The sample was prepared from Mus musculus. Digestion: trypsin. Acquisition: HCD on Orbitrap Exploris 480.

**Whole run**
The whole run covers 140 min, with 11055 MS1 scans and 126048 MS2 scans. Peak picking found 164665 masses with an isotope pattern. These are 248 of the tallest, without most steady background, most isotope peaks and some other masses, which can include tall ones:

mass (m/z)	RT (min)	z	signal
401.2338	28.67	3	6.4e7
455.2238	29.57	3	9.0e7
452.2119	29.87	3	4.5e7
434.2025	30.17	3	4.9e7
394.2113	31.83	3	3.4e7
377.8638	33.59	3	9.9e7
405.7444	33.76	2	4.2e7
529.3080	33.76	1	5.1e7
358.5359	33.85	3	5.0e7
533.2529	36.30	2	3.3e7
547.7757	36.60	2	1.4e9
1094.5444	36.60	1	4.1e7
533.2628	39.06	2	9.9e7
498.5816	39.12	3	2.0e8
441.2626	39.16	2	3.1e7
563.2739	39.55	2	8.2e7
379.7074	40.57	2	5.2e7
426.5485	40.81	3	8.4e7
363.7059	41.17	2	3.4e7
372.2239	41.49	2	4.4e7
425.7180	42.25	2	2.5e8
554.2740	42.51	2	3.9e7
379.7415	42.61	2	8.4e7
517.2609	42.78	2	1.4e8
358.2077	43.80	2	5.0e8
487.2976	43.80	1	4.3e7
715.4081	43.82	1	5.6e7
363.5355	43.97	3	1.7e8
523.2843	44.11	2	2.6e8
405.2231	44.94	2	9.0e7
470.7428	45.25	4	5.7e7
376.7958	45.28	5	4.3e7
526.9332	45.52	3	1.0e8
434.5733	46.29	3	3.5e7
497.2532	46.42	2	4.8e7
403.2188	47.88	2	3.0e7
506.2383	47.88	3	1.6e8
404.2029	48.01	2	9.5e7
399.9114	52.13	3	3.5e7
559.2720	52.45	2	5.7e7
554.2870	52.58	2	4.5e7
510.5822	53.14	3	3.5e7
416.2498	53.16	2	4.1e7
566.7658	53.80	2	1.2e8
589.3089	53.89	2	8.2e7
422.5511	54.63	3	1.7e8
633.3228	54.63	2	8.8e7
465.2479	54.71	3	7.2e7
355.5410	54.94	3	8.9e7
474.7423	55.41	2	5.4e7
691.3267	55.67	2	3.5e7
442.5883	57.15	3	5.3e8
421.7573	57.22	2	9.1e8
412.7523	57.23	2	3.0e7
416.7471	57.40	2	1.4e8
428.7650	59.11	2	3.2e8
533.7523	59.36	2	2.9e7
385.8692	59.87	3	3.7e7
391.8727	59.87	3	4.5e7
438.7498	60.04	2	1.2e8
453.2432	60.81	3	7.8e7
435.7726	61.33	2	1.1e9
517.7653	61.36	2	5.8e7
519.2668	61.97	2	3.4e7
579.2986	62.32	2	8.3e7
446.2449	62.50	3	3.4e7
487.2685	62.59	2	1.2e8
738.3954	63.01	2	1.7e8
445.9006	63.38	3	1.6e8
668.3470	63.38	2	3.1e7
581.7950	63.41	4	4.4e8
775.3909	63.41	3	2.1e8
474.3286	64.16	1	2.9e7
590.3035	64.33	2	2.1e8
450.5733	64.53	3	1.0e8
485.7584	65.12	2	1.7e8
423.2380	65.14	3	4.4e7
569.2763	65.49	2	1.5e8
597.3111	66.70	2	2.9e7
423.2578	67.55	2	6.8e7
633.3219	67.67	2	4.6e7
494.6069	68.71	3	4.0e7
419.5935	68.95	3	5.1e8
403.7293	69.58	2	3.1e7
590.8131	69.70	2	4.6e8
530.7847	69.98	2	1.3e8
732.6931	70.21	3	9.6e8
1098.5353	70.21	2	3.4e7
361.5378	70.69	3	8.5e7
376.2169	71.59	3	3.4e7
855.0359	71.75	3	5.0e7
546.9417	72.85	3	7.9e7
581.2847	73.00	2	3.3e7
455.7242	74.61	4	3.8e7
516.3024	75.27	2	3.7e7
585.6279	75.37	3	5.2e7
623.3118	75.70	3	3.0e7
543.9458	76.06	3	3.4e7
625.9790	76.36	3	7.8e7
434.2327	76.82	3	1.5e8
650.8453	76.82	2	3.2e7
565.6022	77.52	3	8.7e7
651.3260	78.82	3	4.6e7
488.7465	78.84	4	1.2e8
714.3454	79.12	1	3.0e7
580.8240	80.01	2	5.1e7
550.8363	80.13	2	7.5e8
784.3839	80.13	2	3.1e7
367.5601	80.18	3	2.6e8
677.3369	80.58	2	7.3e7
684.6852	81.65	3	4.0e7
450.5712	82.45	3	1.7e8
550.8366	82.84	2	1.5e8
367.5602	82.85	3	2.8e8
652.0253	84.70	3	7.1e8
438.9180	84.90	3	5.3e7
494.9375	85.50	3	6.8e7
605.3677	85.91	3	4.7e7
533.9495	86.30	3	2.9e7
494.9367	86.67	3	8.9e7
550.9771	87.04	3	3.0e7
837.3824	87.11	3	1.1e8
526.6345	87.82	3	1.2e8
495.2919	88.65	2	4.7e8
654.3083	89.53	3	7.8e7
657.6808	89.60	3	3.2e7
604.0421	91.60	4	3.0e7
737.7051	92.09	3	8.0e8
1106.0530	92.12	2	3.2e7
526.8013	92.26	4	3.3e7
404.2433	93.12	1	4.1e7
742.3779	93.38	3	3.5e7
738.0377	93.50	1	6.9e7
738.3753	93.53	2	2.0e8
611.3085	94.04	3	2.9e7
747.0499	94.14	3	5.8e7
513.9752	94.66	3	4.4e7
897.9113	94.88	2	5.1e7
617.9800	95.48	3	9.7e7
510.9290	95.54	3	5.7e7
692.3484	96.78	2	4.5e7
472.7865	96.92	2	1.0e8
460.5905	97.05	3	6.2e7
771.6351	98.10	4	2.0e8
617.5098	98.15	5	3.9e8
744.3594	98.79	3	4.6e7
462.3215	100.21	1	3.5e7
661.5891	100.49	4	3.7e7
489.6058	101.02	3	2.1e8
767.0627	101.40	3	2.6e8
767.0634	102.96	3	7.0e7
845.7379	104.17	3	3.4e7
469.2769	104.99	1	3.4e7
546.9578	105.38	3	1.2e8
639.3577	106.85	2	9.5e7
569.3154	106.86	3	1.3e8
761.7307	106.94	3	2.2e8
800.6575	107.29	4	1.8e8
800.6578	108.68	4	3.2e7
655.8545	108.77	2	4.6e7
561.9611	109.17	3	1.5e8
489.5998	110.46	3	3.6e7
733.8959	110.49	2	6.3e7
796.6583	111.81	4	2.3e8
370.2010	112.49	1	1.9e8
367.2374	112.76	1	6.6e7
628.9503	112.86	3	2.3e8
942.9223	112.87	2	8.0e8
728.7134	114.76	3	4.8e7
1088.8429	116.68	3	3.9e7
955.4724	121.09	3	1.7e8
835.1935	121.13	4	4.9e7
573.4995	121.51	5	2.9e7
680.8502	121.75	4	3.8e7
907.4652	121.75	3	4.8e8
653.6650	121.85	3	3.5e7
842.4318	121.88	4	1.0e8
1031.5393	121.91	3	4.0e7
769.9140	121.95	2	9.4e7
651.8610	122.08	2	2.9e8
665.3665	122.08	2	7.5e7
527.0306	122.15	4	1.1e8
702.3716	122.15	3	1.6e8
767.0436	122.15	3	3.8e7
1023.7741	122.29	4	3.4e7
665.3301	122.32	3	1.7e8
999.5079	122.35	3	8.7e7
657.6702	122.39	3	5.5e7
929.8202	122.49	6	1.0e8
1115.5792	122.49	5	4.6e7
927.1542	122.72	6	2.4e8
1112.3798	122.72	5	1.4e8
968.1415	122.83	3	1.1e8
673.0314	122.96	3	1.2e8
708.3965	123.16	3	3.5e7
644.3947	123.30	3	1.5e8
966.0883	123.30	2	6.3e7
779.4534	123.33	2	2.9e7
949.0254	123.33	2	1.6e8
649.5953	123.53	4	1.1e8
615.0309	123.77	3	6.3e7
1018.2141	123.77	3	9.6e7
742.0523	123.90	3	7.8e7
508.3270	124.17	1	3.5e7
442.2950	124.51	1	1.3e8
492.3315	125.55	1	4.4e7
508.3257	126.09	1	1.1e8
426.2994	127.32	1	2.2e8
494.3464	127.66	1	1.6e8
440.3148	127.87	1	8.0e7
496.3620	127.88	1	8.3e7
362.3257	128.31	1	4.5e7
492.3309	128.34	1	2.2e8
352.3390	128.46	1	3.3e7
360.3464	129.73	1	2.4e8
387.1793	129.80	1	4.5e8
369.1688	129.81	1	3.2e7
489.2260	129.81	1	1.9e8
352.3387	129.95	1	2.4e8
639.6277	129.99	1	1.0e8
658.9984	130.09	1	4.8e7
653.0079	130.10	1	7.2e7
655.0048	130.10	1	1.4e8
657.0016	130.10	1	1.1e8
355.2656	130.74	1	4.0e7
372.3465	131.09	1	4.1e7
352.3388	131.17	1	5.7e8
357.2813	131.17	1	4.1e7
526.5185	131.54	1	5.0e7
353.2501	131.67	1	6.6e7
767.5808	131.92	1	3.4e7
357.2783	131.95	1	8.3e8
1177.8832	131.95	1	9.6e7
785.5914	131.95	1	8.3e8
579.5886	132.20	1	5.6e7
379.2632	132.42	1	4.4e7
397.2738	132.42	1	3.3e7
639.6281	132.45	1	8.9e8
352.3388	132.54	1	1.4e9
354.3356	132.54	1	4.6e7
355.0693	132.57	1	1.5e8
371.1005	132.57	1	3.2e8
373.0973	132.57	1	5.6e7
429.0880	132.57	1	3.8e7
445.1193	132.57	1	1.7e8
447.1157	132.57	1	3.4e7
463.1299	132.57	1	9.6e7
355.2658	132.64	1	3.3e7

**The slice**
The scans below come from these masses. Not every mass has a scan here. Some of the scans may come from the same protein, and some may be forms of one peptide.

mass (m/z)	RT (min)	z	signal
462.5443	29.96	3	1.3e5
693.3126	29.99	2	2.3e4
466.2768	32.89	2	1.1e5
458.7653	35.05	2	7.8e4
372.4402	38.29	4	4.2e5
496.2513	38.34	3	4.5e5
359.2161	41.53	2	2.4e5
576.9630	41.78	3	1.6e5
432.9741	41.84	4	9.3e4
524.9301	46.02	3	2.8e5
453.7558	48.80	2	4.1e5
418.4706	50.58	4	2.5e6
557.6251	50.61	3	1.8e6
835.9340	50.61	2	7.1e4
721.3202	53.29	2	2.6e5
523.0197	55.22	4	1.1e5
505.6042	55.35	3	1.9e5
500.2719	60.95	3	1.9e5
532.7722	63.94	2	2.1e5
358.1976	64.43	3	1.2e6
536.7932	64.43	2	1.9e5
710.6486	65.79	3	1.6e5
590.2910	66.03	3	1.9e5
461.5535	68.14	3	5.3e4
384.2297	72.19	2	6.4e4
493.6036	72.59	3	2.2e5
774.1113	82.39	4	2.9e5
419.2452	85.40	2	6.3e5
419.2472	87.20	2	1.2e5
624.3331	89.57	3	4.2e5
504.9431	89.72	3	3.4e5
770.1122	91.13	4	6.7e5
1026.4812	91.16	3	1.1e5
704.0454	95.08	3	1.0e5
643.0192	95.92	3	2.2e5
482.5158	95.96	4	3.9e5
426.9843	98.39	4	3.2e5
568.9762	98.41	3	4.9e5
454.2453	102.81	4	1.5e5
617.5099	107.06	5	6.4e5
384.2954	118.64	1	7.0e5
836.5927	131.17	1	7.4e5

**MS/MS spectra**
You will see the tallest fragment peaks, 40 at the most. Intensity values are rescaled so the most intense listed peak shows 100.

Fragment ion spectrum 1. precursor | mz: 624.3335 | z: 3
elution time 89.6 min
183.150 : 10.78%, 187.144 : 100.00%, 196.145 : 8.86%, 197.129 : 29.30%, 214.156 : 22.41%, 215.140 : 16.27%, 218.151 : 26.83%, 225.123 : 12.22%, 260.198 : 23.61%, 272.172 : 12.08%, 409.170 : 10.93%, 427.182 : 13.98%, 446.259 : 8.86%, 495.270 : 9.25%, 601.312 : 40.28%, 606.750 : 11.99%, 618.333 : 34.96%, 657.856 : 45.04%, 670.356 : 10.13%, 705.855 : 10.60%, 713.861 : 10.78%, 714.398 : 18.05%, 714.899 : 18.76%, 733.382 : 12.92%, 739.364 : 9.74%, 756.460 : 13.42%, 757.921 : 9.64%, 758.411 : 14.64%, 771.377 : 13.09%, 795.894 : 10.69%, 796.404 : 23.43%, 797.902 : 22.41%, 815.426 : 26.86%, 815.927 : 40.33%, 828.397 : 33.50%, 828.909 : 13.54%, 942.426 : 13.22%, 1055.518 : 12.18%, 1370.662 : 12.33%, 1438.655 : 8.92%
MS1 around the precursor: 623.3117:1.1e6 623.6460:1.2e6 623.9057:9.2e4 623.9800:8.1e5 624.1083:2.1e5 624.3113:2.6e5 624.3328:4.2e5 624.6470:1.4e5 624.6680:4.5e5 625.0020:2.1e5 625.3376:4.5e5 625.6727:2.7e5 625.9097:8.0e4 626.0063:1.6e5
Fragment matches: 260.198: y2; 446.259: y4; 601.312: y11++; 657.856: y12++; 714.398: y13++; 757.921: y14++; 815.426: y15++; 225.123: b2-NH3; 427.182: b4-NH3; 797.902: b15-NH3++; 214.156: a2; 618.333: precursor-H2O+++; 714.899: y13++ isotope; 815.927: y15++ isotope
Suggested sequence: QLDSLLGERGNLEGELK 0.90

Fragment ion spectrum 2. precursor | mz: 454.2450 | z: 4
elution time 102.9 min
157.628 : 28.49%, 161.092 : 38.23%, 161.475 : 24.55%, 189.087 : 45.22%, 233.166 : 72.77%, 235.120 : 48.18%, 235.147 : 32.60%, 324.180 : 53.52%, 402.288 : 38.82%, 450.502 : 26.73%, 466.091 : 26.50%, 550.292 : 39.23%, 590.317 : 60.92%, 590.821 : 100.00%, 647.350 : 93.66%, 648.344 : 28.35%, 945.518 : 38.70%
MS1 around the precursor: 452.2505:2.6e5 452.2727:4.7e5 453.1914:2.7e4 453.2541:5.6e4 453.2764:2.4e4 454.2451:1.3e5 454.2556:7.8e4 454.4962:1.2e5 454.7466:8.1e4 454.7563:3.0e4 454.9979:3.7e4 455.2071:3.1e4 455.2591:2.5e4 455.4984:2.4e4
Fragment matches: 402.288: y3; 945.518: y7; 590.317: y9++; 189.087: b2; 161.092: a2
Suggested sequence: STFLSVPHWIEDVRK 0.90
From: Ras-related protein Rab-43 (Rab43, Q8CG50)

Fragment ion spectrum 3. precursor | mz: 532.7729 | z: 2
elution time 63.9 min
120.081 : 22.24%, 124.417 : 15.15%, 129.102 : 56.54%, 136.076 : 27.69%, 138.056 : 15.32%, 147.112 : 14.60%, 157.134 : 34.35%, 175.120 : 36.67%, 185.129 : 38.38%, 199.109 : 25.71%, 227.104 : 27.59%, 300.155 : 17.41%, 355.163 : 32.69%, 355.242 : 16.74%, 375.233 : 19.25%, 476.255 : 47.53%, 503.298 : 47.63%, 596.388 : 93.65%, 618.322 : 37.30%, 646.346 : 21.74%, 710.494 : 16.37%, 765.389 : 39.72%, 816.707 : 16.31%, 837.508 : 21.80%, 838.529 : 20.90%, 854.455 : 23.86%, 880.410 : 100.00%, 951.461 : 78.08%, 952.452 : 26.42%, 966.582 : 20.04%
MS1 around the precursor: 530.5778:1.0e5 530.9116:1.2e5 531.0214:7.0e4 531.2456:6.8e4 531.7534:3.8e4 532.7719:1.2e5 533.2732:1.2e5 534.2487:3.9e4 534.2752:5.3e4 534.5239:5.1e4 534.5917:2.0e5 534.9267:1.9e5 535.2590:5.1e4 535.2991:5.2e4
Fragment matches: 175.120: y1; 375.233: y3; 503.298: y4; 618.322: y5; 765.389: y6; 880.410: y7; 951.461: y8; 185.129: b2; 300.155: b3; 157.134: a2; 120.081: imm. F
Suggested sequence: LADFDQSIR 0.99
From: 2-5A-dependent ribonuclease (Rnasel, Q05921)

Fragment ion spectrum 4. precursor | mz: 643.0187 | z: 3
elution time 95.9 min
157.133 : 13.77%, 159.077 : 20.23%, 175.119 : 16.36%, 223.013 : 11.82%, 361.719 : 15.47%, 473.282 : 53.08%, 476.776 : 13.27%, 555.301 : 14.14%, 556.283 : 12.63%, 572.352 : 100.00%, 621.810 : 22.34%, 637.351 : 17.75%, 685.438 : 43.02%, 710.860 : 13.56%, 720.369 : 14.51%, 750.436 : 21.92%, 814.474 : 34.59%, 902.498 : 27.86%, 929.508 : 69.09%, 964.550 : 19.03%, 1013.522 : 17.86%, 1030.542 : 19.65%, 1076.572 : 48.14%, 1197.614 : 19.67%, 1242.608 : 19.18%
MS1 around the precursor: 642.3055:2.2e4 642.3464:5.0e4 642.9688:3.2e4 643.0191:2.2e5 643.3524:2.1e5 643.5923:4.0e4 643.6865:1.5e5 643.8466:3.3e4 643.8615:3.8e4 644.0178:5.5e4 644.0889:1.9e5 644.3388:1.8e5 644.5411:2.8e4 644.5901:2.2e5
Fragment matches: 175.119: y1; 473.282: y4; 572.352: y5; 685.438: y6; 814.474: y7; 929.508: y8; 1076.572: y9; 637.351: b6; 750.436: b7; 1242.608: b11; 621.810: b11++
Suggested sequence: IKHSGNITFDEIVNIAR 0.99
From: Large ribosomal subunit protein uL11 (Rpl12, P35979)

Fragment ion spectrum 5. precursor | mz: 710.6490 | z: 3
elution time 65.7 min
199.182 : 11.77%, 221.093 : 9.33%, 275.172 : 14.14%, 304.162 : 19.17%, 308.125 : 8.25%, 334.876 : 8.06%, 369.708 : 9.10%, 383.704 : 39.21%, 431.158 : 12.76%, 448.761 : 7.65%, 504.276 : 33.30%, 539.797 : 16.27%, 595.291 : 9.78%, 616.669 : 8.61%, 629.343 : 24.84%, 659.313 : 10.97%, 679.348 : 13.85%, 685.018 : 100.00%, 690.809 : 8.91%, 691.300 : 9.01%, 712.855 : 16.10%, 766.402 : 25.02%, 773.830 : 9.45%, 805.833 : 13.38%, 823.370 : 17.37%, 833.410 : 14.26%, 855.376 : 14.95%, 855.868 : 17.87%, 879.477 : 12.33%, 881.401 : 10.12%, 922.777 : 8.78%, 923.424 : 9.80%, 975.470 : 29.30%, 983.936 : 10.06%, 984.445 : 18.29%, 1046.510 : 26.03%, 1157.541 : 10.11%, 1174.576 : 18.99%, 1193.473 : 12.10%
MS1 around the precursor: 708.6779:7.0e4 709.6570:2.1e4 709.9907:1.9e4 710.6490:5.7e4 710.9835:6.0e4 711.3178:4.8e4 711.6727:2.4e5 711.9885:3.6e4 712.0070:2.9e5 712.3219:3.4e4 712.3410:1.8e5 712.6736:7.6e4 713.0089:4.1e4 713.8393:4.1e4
Fragment matches: 304.162: y2; 690.809: y11++; 805.833: y13++; 855.376: y14++; 983.936: y17++; 221.093: b2; 308.125: b3; 823.370: y14-CH4SO++; 984.445: y17++ isotope
Suggested sequence: YGSIVDDERLSAEEM[Oxidation]DER 0.90
From: Ras GTPase-activating-like protein IQGAP2 (Iqgap2, Q3UQ44)

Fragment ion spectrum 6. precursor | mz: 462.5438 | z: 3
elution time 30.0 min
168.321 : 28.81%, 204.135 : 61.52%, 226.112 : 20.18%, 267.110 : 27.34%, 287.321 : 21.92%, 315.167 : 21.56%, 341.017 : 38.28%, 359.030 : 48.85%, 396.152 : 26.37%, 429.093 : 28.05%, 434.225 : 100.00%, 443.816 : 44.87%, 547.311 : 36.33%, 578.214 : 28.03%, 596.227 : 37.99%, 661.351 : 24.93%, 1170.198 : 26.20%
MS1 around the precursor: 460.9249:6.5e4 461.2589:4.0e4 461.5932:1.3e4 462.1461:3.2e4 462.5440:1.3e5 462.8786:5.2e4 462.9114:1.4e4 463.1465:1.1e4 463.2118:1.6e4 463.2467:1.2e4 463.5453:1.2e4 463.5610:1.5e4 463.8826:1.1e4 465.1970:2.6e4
Fragment matches: 204.135: y2; 434.225: y4; 547.311: y5; 661.351: y6; 267.110: b2; 396.152: b3; 596.227: b5; 315.167: y3-H2O
Suggested sequence: EHEEAENITEGK 0.99
From: Solute carrier family 12 member 6 (Slc12a6, Q924N4)

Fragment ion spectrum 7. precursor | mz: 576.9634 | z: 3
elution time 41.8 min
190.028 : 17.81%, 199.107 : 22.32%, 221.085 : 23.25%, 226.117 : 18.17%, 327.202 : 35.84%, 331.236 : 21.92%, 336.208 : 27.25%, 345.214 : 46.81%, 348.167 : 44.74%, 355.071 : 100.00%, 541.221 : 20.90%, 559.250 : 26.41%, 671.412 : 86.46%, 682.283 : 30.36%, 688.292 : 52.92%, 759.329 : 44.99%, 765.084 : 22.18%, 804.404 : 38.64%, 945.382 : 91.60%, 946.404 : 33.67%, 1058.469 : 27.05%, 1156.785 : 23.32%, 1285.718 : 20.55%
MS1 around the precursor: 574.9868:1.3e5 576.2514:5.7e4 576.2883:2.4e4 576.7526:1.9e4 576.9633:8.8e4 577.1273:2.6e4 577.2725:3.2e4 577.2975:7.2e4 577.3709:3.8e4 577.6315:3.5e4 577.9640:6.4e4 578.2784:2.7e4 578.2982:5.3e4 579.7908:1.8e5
Fragment matches: 345.214: y3; 671.412: y6; 336.208: y6++; 559.250: b5; 688.292: b6; 759.329: b7; 945.382: b9; 1058.469: b10; 327.202: y3-H2O; 199.107: int(PT)
Suggested sequence: RSAEDEAADLPTKPTK 0.90
From: PEST proteolytic signal-containing nuclear protein (Pcnp, Q6P8I4)

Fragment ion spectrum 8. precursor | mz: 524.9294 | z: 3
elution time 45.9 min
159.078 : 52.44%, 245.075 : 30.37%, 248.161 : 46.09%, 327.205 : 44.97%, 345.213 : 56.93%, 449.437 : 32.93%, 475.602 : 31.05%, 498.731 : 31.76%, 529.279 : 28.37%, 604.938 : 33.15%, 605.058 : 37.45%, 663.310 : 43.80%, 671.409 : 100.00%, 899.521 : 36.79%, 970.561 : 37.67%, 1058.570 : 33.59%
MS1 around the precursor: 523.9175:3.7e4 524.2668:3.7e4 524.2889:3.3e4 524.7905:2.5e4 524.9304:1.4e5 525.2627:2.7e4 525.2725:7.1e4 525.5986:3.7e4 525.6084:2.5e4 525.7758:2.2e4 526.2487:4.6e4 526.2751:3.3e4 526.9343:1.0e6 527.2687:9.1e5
Fragment matches: 248.161: y2; 345.213: y3; 671.409: y6; 899.521: y8; 970.561: y9; 159.078: b2; 663.310: b13++; 327.205: y3-H2O
Suggested sequence: SAEDEAADLPTKPTK 0.90
From: PEST proteolytic signal-containing nuclear protein (Pcnp, Q6P8I4)

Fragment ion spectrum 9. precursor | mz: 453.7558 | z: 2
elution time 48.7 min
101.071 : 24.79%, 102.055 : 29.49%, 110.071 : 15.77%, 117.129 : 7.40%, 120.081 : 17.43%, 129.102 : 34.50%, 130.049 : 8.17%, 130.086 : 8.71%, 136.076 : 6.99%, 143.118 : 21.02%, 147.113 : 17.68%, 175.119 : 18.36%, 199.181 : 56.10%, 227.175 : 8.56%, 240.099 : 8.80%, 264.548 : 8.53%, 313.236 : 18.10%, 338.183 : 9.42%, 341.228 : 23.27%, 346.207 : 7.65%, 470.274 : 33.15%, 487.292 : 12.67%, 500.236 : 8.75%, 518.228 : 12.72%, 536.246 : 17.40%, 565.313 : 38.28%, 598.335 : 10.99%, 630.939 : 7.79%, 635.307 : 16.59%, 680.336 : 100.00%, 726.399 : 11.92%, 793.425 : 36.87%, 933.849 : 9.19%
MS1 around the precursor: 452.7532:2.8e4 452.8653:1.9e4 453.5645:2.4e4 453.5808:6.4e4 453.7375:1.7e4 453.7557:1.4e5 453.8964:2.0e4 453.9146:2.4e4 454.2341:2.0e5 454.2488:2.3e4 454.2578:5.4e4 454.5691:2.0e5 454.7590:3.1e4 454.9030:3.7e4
Fragment matches: 175.119: y1; 338.183: y2; 565.313: y4; 680.336: y5; 793.425: y6; 227.175: b2; 199.181: a2; 101.071: imm. Q; 136.076: imm. Y
Suggested sequence: IIDQVYR 0.85; or other 0.15
From: Plexin-B2 (Plxnb2, B2RXS4)

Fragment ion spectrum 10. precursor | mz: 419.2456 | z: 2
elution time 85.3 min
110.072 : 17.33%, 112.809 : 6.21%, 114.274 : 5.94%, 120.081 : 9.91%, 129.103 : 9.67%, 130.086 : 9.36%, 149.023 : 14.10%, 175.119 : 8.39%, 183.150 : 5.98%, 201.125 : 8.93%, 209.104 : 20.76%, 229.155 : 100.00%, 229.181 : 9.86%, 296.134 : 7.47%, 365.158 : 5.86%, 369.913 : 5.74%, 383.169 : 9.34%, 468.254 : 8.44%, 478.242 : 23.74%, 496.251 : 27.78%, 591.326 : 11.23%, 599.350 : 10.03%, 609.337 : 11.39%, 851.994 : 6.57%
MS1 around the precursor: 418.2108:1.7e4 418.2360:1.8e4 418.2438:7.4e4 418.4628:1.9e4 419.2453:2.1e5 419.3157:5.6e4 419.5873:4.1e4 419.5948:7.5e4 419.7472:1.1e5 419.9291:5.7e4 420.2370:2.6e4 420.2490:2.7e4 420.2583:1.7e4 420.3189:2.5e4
Fragment matches: 229.155: y2; 209.104: b2; 296.134: b3; 383.169: b4; 496.251: b5; 609.337: b6; 365.158: b4-H2O; 478.242: b5-H2O; 591.326: b6-H2O; 468.254: a5; 201.125: int(SI); 110.072: imm. H
Suggested sequence: HASSILPI 0.99
From: Lamina-associated polypeptide 2, isoforms beta/delta/epsilon/gamma (Tmpo, Q61029)

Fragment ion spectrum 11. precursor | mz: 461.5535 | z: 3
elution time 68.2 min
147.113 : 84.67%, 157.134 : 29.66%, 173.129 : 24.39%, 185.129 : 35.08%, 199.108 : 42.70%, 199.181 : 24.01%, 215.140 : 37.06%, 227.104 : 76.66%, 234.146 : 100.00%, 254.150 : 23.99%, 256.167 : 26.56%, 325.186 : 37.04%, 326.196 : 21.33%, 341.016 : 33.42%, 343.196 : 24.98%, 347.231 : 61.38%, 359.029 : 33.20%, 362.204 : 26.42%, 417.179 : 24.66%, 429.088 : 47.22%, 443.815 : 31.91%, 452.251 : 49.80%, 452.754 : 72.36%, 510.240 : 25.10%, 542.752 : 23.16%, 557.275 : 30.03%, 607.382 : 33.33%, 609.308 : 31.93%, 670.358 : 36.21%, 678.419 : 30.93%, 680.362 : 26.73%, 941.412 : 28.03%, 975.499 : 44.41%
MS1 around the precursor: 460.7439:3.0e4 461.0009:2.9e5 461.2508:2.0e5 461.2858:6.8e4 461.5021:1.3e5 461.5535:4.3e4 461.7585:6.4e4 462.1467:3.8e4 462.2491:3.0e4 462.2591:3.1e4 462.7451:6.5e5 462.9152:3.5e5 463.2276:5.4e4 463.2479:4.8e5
Fragment matches: nothing assigned
Suggested sequence: unidentified

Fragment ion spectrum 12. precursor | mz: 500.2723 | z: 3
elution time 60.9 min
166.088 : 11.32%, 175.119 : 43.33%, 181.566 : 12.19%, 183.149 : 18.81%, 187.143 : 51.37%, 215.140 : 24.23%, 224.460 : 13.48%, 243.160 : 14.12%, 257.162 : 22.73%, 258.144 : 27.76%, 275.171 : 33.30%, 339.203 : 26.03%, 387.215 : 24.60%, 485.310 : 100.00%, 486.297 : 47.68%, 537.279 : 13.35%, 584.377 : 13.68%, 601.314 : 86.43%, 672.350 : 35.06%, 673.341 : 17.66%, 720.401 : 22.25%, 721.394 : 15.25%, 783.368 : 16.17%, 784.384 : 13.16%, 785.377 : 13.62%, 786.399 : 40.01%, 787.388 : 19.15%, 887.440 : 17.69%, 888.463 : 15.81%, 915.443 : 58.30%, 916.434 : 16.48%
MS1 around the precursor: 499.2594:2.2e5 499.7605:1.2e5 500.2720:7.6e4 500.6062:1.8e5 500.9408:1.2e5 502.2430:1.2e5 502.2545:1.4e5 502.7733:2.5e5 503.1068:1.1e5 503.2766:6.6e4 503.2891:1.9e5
Fragment matches: 275.171: y2; 485.310: y4; 243.160: y4++; 584.377: y5; 387.215: b3; 601.314: b5; 672.350: b6; 786.399: b7; 915.443: b8; 257.162: y2-H2O; 258.144: y2-NH3; 887.440: a8; 339.203: int(PIQ)
Suggested sequence: RVMVDANEVPIQK 0.99
From: Glycine amidinotransferase, mitochondrial (Gatm, Q9D964)

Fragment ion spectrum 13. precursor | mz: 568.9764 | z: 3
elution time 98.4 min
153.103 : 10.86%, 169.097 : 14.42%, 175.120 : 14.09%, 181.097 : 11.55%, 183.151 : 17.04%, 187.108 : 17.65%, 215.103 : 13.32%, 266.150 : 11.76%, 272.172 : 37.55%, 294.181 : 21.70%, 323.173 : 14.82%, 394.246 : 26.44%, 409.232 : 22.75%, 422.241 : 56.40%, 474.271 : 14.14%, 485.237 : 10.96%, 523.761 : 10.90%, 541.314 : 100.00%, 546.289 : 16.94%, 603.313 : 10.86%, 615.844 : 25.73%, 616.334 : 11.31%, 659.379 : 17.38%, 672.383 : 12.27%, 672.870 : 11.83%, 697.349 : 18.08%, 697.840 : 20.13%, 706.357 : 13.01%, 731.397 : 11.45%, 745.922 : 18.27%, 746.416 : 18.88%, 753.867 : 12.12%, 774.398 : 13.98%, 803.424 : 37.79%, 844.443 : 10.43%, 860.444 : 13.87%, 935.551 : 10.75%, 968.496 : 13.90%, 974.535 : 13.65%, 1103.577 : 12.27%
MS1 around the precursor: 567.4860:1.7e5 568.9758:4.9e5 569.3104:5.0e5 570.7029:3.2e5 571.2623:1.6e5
Fragment matches: 474.271: y4; 603.313: y5; 731.397: y6; 860.444: y7; 615.844: y10++; 672.383: y11++; 745.922: y12++; 803.424: y13++; 215.103: b2; 974.535: b8; 616.334: b10++; 187.108: a2
Suggested sequence: VDFLKEIEKEAQQK 0.99
From: Leucine--tRNA ligase, cytoplasmic (Lars1, Q8BMJ2)

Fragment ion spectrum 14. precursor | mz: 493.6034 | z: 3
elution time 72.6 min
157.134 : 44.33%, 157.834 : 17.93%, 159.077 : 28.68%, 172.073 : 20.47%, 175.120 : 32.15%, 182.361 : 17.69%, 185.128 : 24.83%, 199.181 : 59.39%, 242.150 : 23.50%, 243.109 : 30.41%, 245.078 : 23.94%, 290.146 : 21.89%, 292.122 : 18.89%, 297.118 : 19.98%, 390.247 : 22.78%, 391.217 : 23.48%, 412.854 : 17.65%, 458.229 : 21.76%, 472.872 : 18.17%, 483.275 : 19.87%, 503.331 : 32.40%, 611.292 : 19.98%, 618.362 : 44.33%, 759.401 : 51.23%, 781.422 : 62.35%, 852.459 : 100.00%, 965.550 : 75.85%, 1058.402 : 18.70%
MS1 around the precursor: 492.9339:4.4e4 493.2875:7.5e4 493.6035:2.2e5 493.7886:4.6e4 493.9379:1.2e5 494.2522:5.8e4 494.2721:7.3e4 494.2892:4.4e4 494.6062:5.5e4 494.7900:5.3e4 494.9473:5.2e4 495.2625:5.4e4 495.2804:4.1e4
Fragment matches: 175.120: y1; 390.247: y3; 503.331: y4; 618.362: y5; 781.422: y6; 391.217: y6++; 852.459: y7; 965.550: y8; 483.275: y8++; 159.077: b2; 157.134: int(AI-CO); 172.073: int(NG); 185.128: int(AI); 242.150: int(GAI); 243.109: int(ANG)
Suggested sequence: SANGAILAYDISKR 0.99
From: Ras-related protein Rab-43 (Rab43, Q8CG50)

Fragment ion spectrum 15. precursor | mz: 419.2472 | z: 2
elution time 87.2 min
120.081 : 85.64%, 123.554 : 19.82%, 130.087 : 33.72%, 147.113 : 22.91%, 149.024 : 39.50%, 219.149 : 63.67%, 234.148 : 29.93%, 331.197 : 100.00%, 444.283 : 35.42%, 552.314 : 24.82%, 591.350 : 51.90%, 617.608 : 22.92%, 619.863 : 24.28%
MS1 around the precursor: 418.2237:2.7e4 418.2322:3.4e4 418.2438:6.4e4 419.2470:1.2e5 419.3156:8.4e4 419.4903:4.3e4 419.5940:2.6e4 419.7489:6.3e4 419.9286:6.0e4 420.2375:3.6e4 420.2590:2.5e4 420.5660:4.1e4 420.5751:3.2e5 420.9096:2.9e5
Fragment matches: 147.113: y1; 234.148: y2; 331.197: y3; 444.283: y4; 591.350: y5; 130.087: y1-NH3; 219.149: a2; 120.081: imm. F
Suggested sequence: VFFLPSK 0.99
From: Plexin-B2 (Plxnb2, B2RXS4)

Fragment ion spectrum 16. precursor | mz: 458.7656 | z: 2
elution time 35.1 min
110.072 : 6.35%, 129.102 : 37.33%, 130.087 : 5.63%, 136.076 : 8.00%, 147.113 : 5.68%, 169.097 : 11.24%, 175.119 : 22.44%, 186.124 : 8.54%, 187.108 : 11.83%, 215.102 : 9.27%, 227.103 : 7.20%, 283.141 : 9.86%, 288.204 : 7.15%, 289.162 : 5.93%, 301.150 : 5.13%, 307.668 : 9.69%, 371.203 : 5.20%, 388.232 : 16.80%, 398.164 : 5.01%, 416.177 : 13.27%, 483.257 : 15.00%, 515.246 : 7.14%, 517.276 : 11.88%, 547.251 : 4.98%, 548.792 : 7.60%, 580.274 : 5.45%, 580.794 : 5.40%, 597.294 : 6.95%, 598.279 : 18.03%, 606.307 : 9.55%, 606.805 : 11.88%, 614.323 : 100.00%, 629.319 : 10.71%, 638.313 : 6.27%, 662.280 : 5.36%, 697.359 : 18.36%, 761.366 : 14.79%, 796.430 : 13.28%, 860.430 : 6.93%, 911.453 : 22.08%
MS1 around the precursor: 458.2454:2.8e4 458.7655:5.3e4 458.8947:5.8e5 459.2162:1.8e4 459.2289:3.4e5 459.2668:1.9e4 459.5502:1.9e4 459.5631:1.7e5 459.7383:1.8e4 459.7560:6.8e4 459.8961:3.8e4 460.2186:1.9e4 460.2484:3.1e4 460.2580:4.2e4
Fragment matches: nothing assigned
Suggested sequence: no peptide assigned

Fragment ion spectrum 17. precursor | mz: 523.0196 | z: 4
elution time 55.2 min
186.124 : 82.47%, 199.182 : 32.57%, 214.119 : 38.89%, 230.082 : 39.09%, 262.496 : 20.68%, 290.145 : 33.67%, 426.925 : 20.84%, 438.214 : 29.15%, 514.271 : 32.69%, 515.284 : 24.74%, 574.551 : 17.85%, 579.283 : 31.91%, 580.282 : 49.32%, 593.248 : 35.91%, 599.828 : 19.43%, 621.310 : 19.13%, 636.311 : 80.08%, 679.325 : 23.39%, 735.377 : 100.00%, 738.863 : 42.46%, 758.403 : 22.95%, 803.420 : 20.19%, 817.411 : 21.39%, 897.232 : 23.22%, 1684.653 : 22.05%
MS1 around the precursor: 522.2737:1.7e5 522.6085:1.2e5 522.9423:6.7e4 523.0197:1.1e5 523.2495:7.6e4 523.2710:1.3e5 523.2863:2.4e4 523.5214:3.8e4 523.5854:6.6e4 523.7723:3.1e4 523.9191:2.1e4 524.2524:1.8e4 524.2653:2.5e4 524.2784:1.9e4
Fragment matches: 599.828: y10++; 738.863: y12++; 214.119: b2; 514.271: b5; 186.124: a2
Suggested sequence: NVVNSVDYVEHAKEETKK 0.60; or other 0.40
From: Syntaxin-2 (Stx2, Q80W45), if the peptide is right

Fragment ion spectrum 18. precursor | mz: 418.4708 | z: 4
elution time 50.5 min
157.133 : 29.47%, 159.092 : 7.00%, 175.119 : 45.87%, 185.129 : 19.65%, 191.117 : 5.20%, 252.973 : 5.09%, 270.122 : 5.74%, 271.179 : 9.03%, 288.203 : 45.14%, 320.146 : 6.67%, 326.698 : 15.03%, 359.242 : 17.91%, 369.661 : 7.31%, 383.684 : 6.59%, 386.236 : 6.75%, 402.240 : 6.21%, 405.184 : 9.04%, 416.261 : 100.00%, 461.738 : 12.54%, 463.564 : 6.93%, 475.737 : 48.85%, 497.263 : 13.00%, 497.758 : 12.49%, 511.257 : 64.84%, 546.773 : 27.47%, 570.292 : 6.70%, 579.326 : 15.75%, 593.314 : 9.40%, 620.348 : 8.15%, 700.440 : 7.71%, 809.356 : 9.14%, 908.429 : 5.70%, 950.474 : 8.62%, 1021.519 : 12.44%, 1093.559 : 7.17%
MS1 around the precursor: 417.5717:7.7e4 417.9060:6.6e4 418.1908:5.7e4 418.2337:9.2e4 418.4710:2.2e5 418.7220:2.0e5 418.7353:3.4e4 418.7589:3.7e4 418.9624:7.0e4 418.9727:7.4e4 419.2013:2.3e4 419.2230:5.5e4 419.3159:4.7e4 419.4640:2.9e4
Fragment matches: 175.119: y1; 288.203: y2; 359.242: y3; 416.261: y4; 579.326: y5; 185.129: b2; 950.474: b8; 475.737: b8++; 1021.519: b9; 511.257: b9++; 546.773: b10++; 271.179: y2-NH3; 157.133: a2
Suggested sequence: ALVHERDEAAYGALR 0.99
From: Proteasome activator complex subunit 2 (Psme2, P97372)

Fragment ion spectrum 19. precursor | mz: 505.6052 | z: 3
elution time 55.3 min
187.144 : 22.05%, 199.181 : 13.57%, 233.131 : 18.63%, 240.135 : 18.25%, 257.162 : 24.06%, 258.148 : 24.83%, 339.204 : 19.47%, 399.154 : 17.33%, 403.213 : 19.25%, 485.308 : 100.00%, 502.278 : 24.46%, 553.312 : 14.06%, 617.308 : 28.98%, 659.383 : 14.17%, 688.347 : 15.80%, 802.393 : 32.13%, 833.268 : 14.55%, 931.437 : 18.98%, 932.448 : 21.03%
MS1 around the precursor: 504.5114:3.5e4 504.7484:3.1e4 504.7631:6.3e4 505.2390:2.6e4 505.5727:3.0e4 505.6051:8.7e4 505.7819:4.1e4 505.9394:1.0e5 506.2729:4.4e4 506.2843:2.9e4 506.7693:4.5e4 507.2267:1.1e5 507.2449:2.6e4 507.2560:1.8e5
Against scan 12, the neutral mass is about 16.00 Da heavier. Shared peaks include that scan's y4. Shifted by that mass: scan 12's b3 to 403.213, b5 to 617.308, b6 to 688.347, b7 to 802.393, b8 to 931.437.
Fragment matches: 485.308: y4; 403.213: b3; 502.278: b4; 617.308: b5; 688.347: b6; 802.393: b7; 931.437: b8; 257.162: y2-H2O; 258.148: y2-NH3; 553.312: b5-CH4SO; 339.204: int(PIQ); 932.448: b8 isotope
Suggested sequence: RVM[Oxidation]VDANEVPIQK 0.99
From: Glycine amidinotransferase, mitochondrial (Gatm, Q9D964)

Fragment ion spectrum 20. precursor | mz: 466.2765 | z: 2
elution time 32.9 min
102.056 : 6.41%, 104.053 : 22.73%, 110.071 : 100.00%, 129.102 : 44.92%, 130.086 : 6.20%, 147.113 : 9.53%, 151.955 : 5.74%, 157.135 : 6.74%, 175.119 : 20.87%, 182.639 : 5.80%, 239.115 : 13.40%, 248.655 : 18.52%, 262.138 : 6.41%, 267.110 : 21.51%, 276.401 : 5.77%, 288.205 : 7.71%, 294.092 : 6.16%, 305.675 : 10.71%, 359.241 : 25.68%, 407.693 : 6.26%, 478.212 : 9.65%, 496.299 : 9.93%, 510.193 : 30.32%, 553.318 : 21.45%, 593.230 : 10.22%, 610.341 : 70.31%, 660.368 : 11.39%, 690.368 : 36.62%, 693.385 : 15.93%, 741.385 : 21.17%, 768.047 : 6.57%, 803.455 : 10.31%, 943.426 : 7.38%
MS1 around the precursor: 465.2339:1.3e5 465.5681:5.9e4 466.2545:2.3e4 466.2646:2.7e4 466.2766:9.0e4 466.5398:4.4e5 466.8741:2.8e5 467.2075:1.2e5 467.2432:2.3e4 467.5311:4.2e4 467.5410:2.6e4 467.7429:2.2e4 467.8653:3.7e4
Fragment matches: 147.113: y1; 262.138: y2; 478.212: y4; 690.368: y6; 803.455: y7; 129.102: y1-H2O; 130.086: y1-NH3; 102.056: imm. E
Suggested sequence: KIVLSEDK 0.90
From: Beta-mannosidase (Manba, Q8K2I4)
Apparently also in the isolation window: HEAGDM[Oxidation]MGGHAIR (3+), giving 175.119: y1; 267.110: b2; 288.205: y2; 359.241: y3; 496.299: y4; 510.193: b5; 553.318: y5; 610.341: y6; 741.385: y7

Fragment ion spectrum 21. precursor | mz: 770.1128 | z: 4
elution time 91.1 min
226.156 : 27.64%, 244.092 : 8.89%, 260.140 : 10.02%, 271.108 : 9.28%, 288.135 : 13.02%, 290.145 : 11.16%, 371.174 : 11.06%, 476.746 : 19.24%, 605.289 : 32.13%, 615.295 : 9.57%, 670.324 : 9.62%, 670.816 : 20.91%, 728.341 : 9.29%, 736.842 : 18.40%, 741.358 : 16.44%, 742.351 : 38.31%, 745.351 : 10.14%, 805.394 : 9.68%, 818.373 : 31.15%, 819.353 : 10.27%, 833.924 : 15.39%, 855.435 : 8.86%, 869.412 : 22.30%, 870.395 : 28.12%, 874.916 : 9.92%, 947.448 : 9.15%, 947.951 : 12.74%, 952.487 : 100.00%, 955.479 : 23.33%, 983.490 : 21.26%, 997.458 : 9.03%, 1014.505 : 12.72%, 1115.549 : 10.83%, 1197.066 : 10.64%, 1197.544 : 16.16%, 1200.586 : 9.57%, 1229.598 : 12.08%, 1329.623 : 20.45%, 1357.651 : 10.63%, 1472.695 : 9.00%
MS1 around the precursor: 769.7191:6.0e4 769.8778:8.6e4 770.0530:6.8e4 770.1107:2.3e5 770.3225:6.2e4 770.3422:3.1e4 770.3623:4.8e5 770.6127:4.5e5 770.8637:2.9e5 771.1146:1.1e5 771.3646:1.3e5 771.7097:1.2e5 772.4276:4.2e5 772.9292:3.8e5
Fragment matches: 290.145: y2; 605.289: y5; 742.351: y6; 855.435: y7; 952.487: y8; 476.746: y8++; 1115.549: y9; 1229.598: y10; 615.295: y10++; 1357.651: y11; 1472.695: y12; 736.842: y12++; 818.373: y13++; 874.916: y14++; 288.135: b2; 1014.505: b9; 1200.586: b11; 1329.623: b12; 670.324: y11-H2O++; 670.816: y11-NH3++; 371.174: b3-H2O; 260.140: a2; 226.156: int(PK); 244.092: int(DQ)
Suggested sequence: WTTAPKPTMADELYDQNYPIHSVEDR 0.99
From: Glycine amidinotransferase, mitochondrial (Gatm, Q9D964)

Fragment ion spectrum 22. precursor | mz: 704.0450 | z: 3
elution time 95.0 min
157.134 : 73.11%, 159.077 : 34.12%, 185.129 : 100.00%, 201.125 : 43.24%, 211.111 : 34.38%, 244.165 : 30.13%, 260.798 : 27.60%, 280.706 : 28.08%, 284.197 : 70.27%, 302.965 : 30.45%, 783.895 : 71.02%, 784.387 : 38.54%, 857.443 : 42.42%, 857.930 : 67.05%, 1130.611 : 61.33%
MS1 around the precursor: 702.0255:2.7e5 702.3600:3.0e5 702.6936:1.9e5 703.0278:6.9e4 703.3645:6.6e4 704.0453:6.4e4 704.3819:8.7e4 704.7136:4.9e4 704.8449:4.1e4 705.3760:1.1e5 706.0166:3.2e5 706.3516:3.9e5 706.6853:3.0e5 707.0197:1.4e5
Fragment matches: 1130.611: y11; 783.895: y15++; 185.129: b2; 284.197: b3; 157.134: a2; 159.077: int(TG)
Suggested sequence: AIVLFSPDHPGLTGTSQIEK 0.90
From: Nuclear receptor subfamily 2 group C member 2 (Nr2c2, P49117)

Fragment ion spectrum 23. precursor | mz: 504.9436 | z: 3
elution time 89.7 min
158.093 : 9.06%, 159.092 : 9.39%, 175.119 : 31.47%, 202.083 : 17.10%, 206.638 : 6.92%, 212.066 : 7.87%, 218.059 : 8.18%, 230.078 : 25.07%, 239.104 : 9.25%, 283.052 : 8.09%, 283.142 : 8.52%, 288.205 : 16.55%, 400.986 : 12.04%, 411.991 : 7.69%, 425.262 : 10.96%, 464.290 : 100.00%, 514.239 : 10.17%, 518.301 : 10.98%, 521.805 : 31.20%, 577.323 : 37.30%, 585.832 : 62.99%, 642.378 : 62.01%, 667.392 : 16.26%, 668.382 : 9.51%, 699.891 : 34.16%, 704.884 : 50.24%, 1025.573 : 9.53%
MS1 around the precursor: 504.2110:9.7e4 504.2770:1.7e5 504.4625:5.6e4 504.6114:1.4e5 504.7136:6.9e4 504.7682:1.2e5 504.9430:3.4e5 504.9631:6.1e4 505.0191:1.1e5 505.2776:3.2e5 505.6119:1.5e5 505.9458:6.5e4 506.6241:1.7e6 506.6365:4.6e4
Fragment matches: 175.119: y1; 288.205: y2; 464.290: y7++; 521.805: y8++; 585.832: y9++; 642.378: y10++; 699.891: y11++; 230.078: b2; 158.093: y1-NH3; 1025.573: y8-NH3; 577.323: y9-NH3++; 212.066: b2-H2O; 202.083: a2
Suggested sequence: NDLQDLREQILR 0.99
From: Ras-related protein Rap-1b (Rap1b, Q99JI6) (or a close relative)

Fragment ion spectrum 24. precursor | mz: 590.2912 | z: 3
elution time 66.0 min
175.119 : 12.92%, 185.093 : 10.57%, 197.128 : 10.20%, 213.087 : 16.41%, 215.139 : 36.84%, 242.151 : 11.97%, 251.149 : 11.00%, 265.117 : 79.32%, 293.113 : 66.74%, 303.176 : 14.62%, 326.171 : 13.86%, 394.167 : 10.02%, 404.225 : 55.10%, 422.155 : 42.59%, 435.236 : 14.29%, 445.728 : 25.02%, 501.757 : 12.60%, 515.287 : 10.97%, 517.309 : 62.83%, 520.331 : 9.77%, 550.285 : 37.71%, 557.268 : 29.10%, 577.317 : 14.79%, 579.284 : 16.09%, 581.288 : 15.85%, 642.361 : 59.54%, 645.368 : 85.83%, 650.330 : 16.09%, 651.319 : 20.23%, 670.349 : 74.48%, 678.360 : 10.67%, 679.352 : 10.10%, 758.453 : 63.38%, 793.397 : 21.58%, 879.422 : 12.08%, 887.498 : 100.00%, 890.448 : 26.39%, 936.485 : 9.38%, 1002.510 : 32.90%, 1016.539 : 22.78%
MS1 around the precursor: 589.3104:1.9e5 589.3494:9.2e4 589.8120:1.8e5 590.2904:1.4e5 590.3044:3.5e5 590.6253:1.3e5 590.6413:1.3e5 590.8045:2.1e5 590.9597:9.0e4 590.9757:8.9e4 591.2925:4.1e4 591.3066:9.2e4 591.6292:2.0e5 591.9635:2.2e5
Fragment matches: 577.317: y5; 793.397: y7; 890.448: y8; 445.728: y8++; 185.093: b2; 435.236: b4; 879.422: b8
Suggested sequence: SPHLLSDEPDTSLTEK 0.90
From: Predicted gene 5431 (Gm5431, Q5NCB3)
Apparently also in the isolation window: YEELQITAGR (2+), giving 175.119: y1; 293.113: b2; 303.176: y3; 404.225: y4; 422.155: b3; 517.309: y5; 645.368: y6; 758.453: y7; 887.498: y8; 1016.539: y9

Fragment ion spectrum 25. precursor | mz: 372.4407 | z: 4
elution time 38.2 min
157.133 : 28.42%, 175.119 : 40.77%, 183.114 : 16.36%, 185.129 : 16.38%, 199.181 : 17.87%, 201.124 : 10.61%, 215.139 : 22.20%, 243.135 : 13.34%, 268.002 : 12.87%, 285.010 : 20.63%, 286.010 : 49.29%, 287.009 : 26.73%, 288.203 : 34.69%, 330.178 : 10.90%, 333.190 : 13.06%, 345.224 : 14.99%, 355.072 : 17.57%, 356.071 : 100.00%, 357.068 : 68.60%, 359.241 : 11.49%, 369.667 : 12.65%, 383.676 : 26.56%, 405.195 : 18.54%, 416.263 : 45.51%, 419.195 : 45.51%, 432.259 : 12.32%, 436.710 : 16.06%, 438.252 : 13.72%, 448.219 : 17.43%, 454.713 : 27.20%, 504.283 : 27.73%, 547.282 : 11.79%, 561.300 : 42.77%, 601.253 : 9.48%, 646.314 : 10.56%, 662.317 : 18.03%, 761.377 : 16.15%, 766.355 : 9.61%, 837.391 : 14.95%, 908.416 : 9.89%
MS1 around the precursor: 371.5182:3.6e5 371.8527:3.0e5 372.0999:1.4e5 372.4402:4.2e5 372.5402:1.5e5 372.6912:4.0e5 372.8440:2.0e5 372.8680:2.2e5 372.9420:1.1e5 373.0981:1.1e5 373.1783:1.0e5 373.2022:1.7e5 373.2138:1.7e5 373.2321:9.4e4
Against scan 18, the neutral mass is about 184.12 Da lighter. Recurring here: that scan's y1, y2, y3 and y4. Shifted by that mass, divided by the ion's charge: that scan's b8 to 766.355 (b6 here), b8++ to 383.676 (b6++ here), b9 to 837.391 (b7 here), b9++ to 419.195 (b7++ here), b10++ to 454.713 (b8++ here).
Fragment matches: 175.119: y1; 288.203: y2; 359.241: y3; 416.263: y4; 561.300: y10++; 766.355: b6; 383.676: b6++; 837.391: b7; 419.195: b7++; 908.416: b8; 454.713: b8++
Suggested sequence: VHERDEAAYGALR 0.99
From: Proteasome activator complex subunit 2 (Psme2, P97372)

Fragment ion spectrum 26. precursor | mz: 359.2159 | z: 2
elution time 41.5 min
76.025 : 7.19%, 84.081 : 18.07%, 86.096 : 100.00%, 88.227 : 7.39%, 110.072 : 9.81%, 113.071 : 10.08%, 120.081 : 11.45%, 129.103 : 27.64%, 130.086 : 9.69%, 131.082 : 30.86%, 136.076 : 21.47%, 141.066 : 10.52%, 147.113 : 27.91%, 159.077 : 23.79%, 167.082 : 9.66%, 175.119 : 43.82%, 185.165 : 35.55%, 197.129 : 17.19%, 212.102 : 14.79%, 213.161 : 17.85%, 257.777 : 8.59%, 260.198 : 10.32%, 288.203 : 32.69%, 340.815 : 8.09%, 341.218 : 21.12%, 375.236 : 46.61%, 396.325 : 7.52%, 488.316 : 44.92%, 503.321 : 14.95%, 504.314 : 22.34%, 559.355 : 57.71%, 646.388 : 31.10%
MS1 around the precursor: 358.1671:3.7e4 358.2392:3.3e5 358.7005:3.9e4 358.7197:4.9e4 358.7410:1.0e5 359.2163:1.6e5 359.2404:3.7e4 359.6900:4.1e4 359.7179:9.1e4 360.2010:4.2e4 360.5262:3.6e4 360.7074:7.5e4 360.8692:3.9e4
Fragment matches: 175.119: y1; 288.203: y2; 375.236: y3; 488.316: y4; 559.355: y5; 646.388: y6; 159.077: b2; 141.066: b2-H2O; 212.102: b3-H2O; 131.082: a2; 86.096: imm. L/I
Suggested sequence: ASAISIR 0.95
From: PEST proteolytic signal-containing nuclear protein (Pcnp, Q6P8I4)

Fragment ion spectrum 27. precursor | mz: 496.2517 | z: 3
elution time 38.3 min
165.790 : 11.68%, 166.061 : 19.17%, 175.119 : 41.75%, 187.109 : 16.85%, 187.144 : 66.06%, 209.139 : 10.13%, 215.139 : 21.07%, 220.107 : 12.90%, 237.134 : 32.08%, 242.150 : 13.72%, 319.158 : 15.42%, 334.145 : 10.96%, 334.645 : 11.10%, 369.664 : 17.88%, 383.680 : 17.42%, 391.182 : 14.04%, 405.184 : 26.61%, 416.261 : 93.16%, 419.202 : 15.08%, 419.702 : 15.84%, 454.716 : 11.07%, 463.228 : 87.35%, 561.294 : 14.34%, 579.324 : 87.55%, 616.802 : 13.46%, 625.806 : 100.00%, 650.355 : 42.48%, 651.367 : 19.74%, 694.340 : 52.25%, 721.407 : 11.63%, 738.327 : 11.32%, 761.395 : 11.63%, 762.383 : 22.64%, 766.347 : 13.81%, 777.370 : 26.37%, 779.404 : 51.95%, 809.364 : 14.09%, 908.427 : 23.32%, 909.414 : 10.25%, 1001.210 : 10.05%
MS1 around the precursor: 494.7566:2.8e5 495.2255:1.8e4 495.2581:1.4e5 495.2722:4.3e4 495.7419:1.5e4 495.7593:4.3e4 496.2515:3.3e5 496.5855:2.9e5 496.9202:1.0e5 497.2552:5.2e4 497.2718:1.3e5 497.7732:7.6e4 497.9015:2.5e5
Same neutral mass as scan 25, in a different charge state and at about the same time. Shared peaks include scan 25's b6, b6++, b7++, b8, b8++, y1, y4 and y10++.
Fragment matches: 175.119: y1; 416.261: y4; 579.324: y5; 650.355: y6; 721.407: y7; 561.294: y10++; 625.806: y11++; 694.340: y12++; 463.228: y12+++; 237.134: b2; 319.158: b5++; 766.347: b6; 383.680: b6++; 419.202: b7++; 908.427: b8; 454.716: b8++; 616.802: y11-H2O++; 209.139: a2; 242.150: int(GAL); 419.702: b7++ isotope
Suggested sequence: VHERDEAAYGALR 0.99
From: Proteasome activator complex subunit 2 (Psme2, P97372)

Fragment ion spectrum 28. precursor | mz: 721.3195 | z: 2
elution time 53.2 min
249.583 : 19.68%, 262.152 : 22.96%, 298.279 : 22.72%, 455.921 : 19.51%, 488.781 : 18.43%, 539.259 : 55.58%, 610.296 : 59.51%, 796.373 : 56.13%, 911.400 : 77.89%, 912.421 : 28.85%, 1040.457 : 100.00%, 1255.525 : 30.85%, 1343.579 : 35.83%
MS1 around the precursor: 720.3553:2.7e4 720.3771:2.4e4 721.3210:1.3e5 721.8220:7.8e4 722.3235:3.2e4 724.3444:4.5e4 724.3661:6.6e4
Fragment matches: 262.152: y2; 539.259: y4; 610.296: y5; 796.373: y6; 911.400: y7; 1040.457: y8; 1255.525: y10
Suggested sequence: VSSQEDWAYNSR 0.99
From: Beta-mannosidase (Manba, Q8K2I4)

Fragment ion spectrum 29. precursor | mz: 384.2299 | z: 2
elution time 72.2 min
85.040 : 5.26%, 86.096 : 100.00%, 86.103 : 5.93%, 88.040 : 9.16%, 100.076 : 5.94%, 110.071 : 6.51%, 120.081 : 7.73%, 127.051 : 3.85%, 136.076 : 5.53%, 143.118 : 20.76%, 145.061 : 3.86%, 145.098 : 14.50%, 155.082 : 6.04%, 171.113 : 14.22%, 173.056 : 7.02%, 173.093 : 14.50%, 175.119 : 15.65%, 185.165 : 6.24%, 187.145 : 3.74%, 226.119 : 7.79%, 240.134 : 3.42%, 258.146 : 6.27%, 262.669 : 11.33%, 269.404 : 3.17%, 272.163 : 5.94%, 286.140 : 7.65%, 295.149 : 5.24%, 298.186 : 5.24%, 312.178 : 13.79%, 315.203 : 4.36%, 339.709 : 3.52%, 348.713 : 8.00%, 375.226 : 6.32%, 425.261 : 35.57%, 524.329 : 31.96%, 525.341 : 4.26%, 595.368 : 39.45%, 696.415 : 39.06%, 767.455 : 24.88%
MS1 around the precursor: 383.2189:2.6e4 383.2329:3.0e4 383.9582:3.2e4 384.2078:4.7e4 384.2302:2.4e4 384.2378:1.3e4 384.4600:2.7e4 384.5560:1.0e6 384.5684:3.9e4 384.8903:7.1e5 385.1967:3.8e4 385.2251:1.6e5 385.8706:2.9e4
Fragment matches: 175.119: y1; 312.178: y2; 425.261: y3; 524.329: y4; 262.669: y4++; 595.368: y5; 298.186: y5++; 696.415: y6; 348.713: y6++; 173.093: b2; 295.149: y2-NH3; 339.709: y6-H2O++; 155.082: b2-H2O; 226.119: b3-H2O; 145.098: a2; 375.226: precursor-H2O++; 767.455: precursor; 143.118: int(AV-CO); 171.113: int(AV); 272.163: int(TAV); 86.096: imm. L/I; 110.071: imm. H
Suggested sequence: ATAVLHR 0.99
From: Plexin-B2 (Plxnb2, B2RXS4)

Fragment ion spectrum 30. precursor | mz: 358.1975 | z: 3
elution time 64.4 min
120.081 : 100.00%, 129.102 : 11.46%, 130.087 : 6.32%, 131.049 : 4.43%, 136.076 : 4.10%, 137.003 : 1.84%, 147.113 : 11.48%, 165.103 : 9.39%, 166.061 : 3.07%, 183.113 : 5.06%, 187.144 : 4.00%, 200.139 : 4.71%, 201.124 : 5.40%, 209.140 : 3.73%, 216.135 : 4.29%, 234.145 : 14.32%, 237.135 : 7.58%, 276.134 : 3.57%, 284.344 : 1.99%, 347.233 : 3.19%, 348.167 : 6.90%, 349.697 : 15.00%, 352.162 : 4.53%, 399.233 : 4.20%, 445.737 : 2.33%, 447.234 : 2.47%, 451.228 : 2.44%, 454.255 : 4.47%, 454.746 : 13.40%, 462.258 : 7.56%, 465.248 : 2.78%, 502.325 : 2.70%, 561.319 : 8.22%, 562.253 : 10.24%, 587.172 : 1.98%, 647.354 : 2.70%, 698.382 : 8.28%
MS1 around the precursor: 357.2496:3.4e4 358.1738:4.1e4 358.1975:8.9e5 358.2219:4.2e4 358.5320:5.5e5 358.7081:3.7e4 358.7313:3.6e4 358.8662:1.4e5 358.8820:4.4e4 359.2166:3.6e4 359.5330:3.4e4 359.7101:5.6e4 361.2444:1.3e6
Fragment matches: 147.113: y1; 234.145: y2; 347.233: y3; 462.258: y4; 561.319: y5; 698.382: y6; 349.697: y6++; 399.233: y7++; 276.134: b2; 129.102: y1-H2O; 130.087: y1-NH3; 216.135: y2-H2O; 454.255: y8-H2O++; 454.746: y8-NH3++; 183.113: int(IS-H2O); 201.124: int(IS); 209.140: int(VH-CO); 237.135: int(VH); 352.162: int(HVD); 451.228: int(VHVD); 465.248: int(HVDI); 120.081: imm. F
Suggested sequence: FQVHVDISK 0.99
From: N-myc-interactor (Nmi, O35309)

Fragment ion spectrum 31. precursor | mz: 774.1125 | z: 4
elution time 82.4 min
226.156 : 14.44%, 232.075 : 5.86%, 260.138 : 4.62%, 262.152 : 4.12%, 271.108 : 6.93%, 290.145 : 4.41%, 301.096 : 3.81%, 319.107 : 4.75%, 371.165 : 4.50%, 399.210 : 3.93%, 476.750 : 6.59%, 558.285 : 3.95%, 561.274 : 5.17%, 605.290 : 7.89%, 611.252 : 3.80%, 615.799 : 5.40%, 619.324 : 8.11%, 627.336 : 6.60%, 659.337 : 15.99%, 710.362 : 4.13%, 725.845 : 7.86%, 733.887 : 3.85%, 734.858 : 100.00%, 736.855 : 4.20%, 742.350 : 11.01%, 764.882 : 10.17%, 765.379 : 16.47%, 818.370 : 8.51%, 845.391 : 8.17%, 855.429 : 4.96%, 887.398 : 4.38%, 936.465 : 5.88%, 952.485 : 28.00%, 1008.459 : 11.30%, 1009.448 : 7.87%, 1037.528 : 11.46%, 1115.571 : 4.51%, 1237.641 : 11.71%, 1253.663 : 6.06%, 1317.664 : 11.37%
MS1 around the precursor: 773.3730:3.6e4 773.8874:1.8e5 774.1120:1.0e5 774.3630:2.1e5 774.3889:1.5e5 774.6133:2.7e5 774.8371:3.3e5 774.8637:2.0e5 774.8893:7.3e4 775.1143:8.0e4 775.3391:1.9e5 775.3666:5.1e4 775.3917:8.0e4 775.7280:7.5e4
Compared with scan 21, the neutral mass is about 16.00 Da heavier. Recurring here: scan 21's y2, y5, y6, y7, y8, y8++, y12++ and y13++.
Fragment matches: 290.145: y2; 605.290: y5; 742.350: y6; 855.429: y7; 952.485: y8; 476.750: y8++; 558.285: y9++; 736.855: y12++; 818.370: y13++; 371.165: b3-H2O; 765.379: b7-NH3; 260.138: a2
Suggested sequence: WTTAPKPTM[Oxidation]ADELYDQNYPIHSVEDR 0.90
From: Glycine amidinotransferase, mitochondrial (Gatm, Q9D964)
Apparently also in the isolation window: QTPVLYAM[Oxidation]LDHSR (2+), giving 262.152: y2; 399.210: y3; 845.391: y7; 1008.459: y8; 1317.664: y11

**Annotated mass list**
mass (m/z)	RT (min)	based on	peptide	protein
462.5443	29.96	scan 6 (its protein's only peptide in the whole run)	EHEEAENITEGK	Slc12a6 (rests on one peptide)
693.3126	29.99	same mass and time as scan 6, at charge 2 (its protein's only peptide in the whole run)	EHEEAENITEGK	Slc12a6 (rests on one peptide)
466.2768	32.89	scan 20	KIVLSEDK	Manba
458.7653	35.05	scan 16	unassigned	-
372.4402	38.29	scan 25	VHERDEAAYGALR	Psme2
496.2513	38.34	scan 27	VHERDEAAYGALR	Psme2
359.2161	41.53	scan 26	ASAISIR	Pcnp
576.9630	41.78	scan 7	RSAEDEAADLPTKPTK	Pcnp
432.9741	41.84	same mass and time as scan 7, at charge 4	RSAEDEAADLPTKPTK	Pcnp
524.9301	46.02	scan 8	SAEDEAADLPTKPTK	Pcnp
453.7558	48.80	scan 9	IIDQVYR	Plxnb2
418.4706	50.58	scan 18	ALVHERDEAAYGALR	Psme2
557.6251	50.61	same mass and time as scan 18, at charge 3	ALVHERDEAAYGALR	Psme2
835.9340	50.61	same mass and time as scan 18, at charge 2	ALVHERDEAAYGALR	Psme2
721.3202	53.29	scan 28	VSSQEDWAYNSR	Manba
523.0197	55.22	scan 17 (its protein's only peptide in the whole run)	NVVNSVDYVEHAKEETKK (uncertain)	Stx2, if the peptide is right (rests on one peptide)
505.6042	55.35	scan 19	RVM[Oxidation]VDANEVPIQK	Gatm
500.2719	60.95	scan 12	RVMVDANEVPIQK	Gatm
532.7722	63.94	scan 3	LADFDQSIR	Rnasel
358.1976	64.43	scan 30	FQVHVDISK	Nmi
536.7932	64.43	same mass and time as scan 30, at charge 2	FQVHVDISK	Nmi
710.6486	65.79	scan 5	YGSIVDDERLSAEEM[Oxidation]DER	Iqgap2
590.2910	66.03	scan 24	SPHLLSDEPDTSLTEK	Predicted gene 5431 (Q5NCB3)
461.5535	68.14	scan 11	unassigned	-
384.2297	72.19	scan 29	ATAVLHR	Plxnb2
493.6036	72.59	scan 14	SANGAILAYDISKR	Rab43
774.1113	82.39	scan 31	WTTAPKPTM[Oxidation]ADELYDQNYPIHSVEDR	Gatm
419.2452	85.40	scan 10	HASSILPI	Tmpo
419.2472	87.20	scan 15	VFFLPSK	Plxnb2
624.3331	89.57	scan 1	QLDSLLGERGNLEGELK	-
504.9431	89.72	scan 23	NDLQDLREQILR	Rap1b (or a close relative)
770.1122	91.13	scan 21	WTTAPKPTMADELYDQNYPIHSVEDR	Gatm
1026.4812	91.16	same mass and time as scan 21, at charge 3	WTTAPKPTMADELYDQNYPIHSVEDR	Gatm
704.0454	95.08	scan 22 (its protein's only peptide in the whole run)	AIVLFSPDHPGLTGTSQIEK	Nr2c2 (rests on one peptide)
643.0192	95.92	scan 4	IKHSGNITFDEIVNIAR	Rpl12
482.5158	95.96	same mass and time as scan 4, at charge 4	IKHSGNITFDEIVNIAR	Rpl12
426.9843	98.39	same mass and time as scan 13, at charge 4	VDFLKEIEKEAQQK	Lars1
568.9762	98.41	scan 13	VDFLKEIEKEAQQK	Lars1
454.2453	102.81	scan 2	STFLSVPHWIEDVRK	Rab43
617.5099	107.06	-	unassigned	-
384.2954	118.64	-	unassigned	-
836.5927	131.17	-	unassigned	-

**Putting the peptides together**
- Scans 2 and 14: 2 peptides of Ras-related protein Rab-43 (Rab43, Q8CG50). These scans cover residues 88-116 of its 210 residues.
- Scans 7, 8 and 26: 3 peptides of PEST proteolytic signal-containing nuclear protein (Pcnp, Q6P8I4). These scans cover residues 52-67 and 83-89 of its 178 residues.
- Scans 9, 15 and 29: 3 peptides of Plexin-B2 (Plxnb2, B2RXS4). These scans cover residues 383-389, 1288-1294 and 1498-1504 of its 1842 residues.
- Scans 12, 19, 21 and 31: 2 peptides of Glycine amidinotransferase, mitochondrial (Gatm, Q9D964). These scans cover residues 210-235 and 369-381 of its 423 residues.
- Scans 18, 25 and 27: 2 peptides of Proteasome activator complex subunit 2 (Psme2, P97372). These scans cover residues 189-203 of its 239 residues.
- Scans 20 and 28: 2 peptides of Beta-mannosidase (Manba, Q8K2I4). These scans cover residues 491-498 and 569-580 of its 879 residues.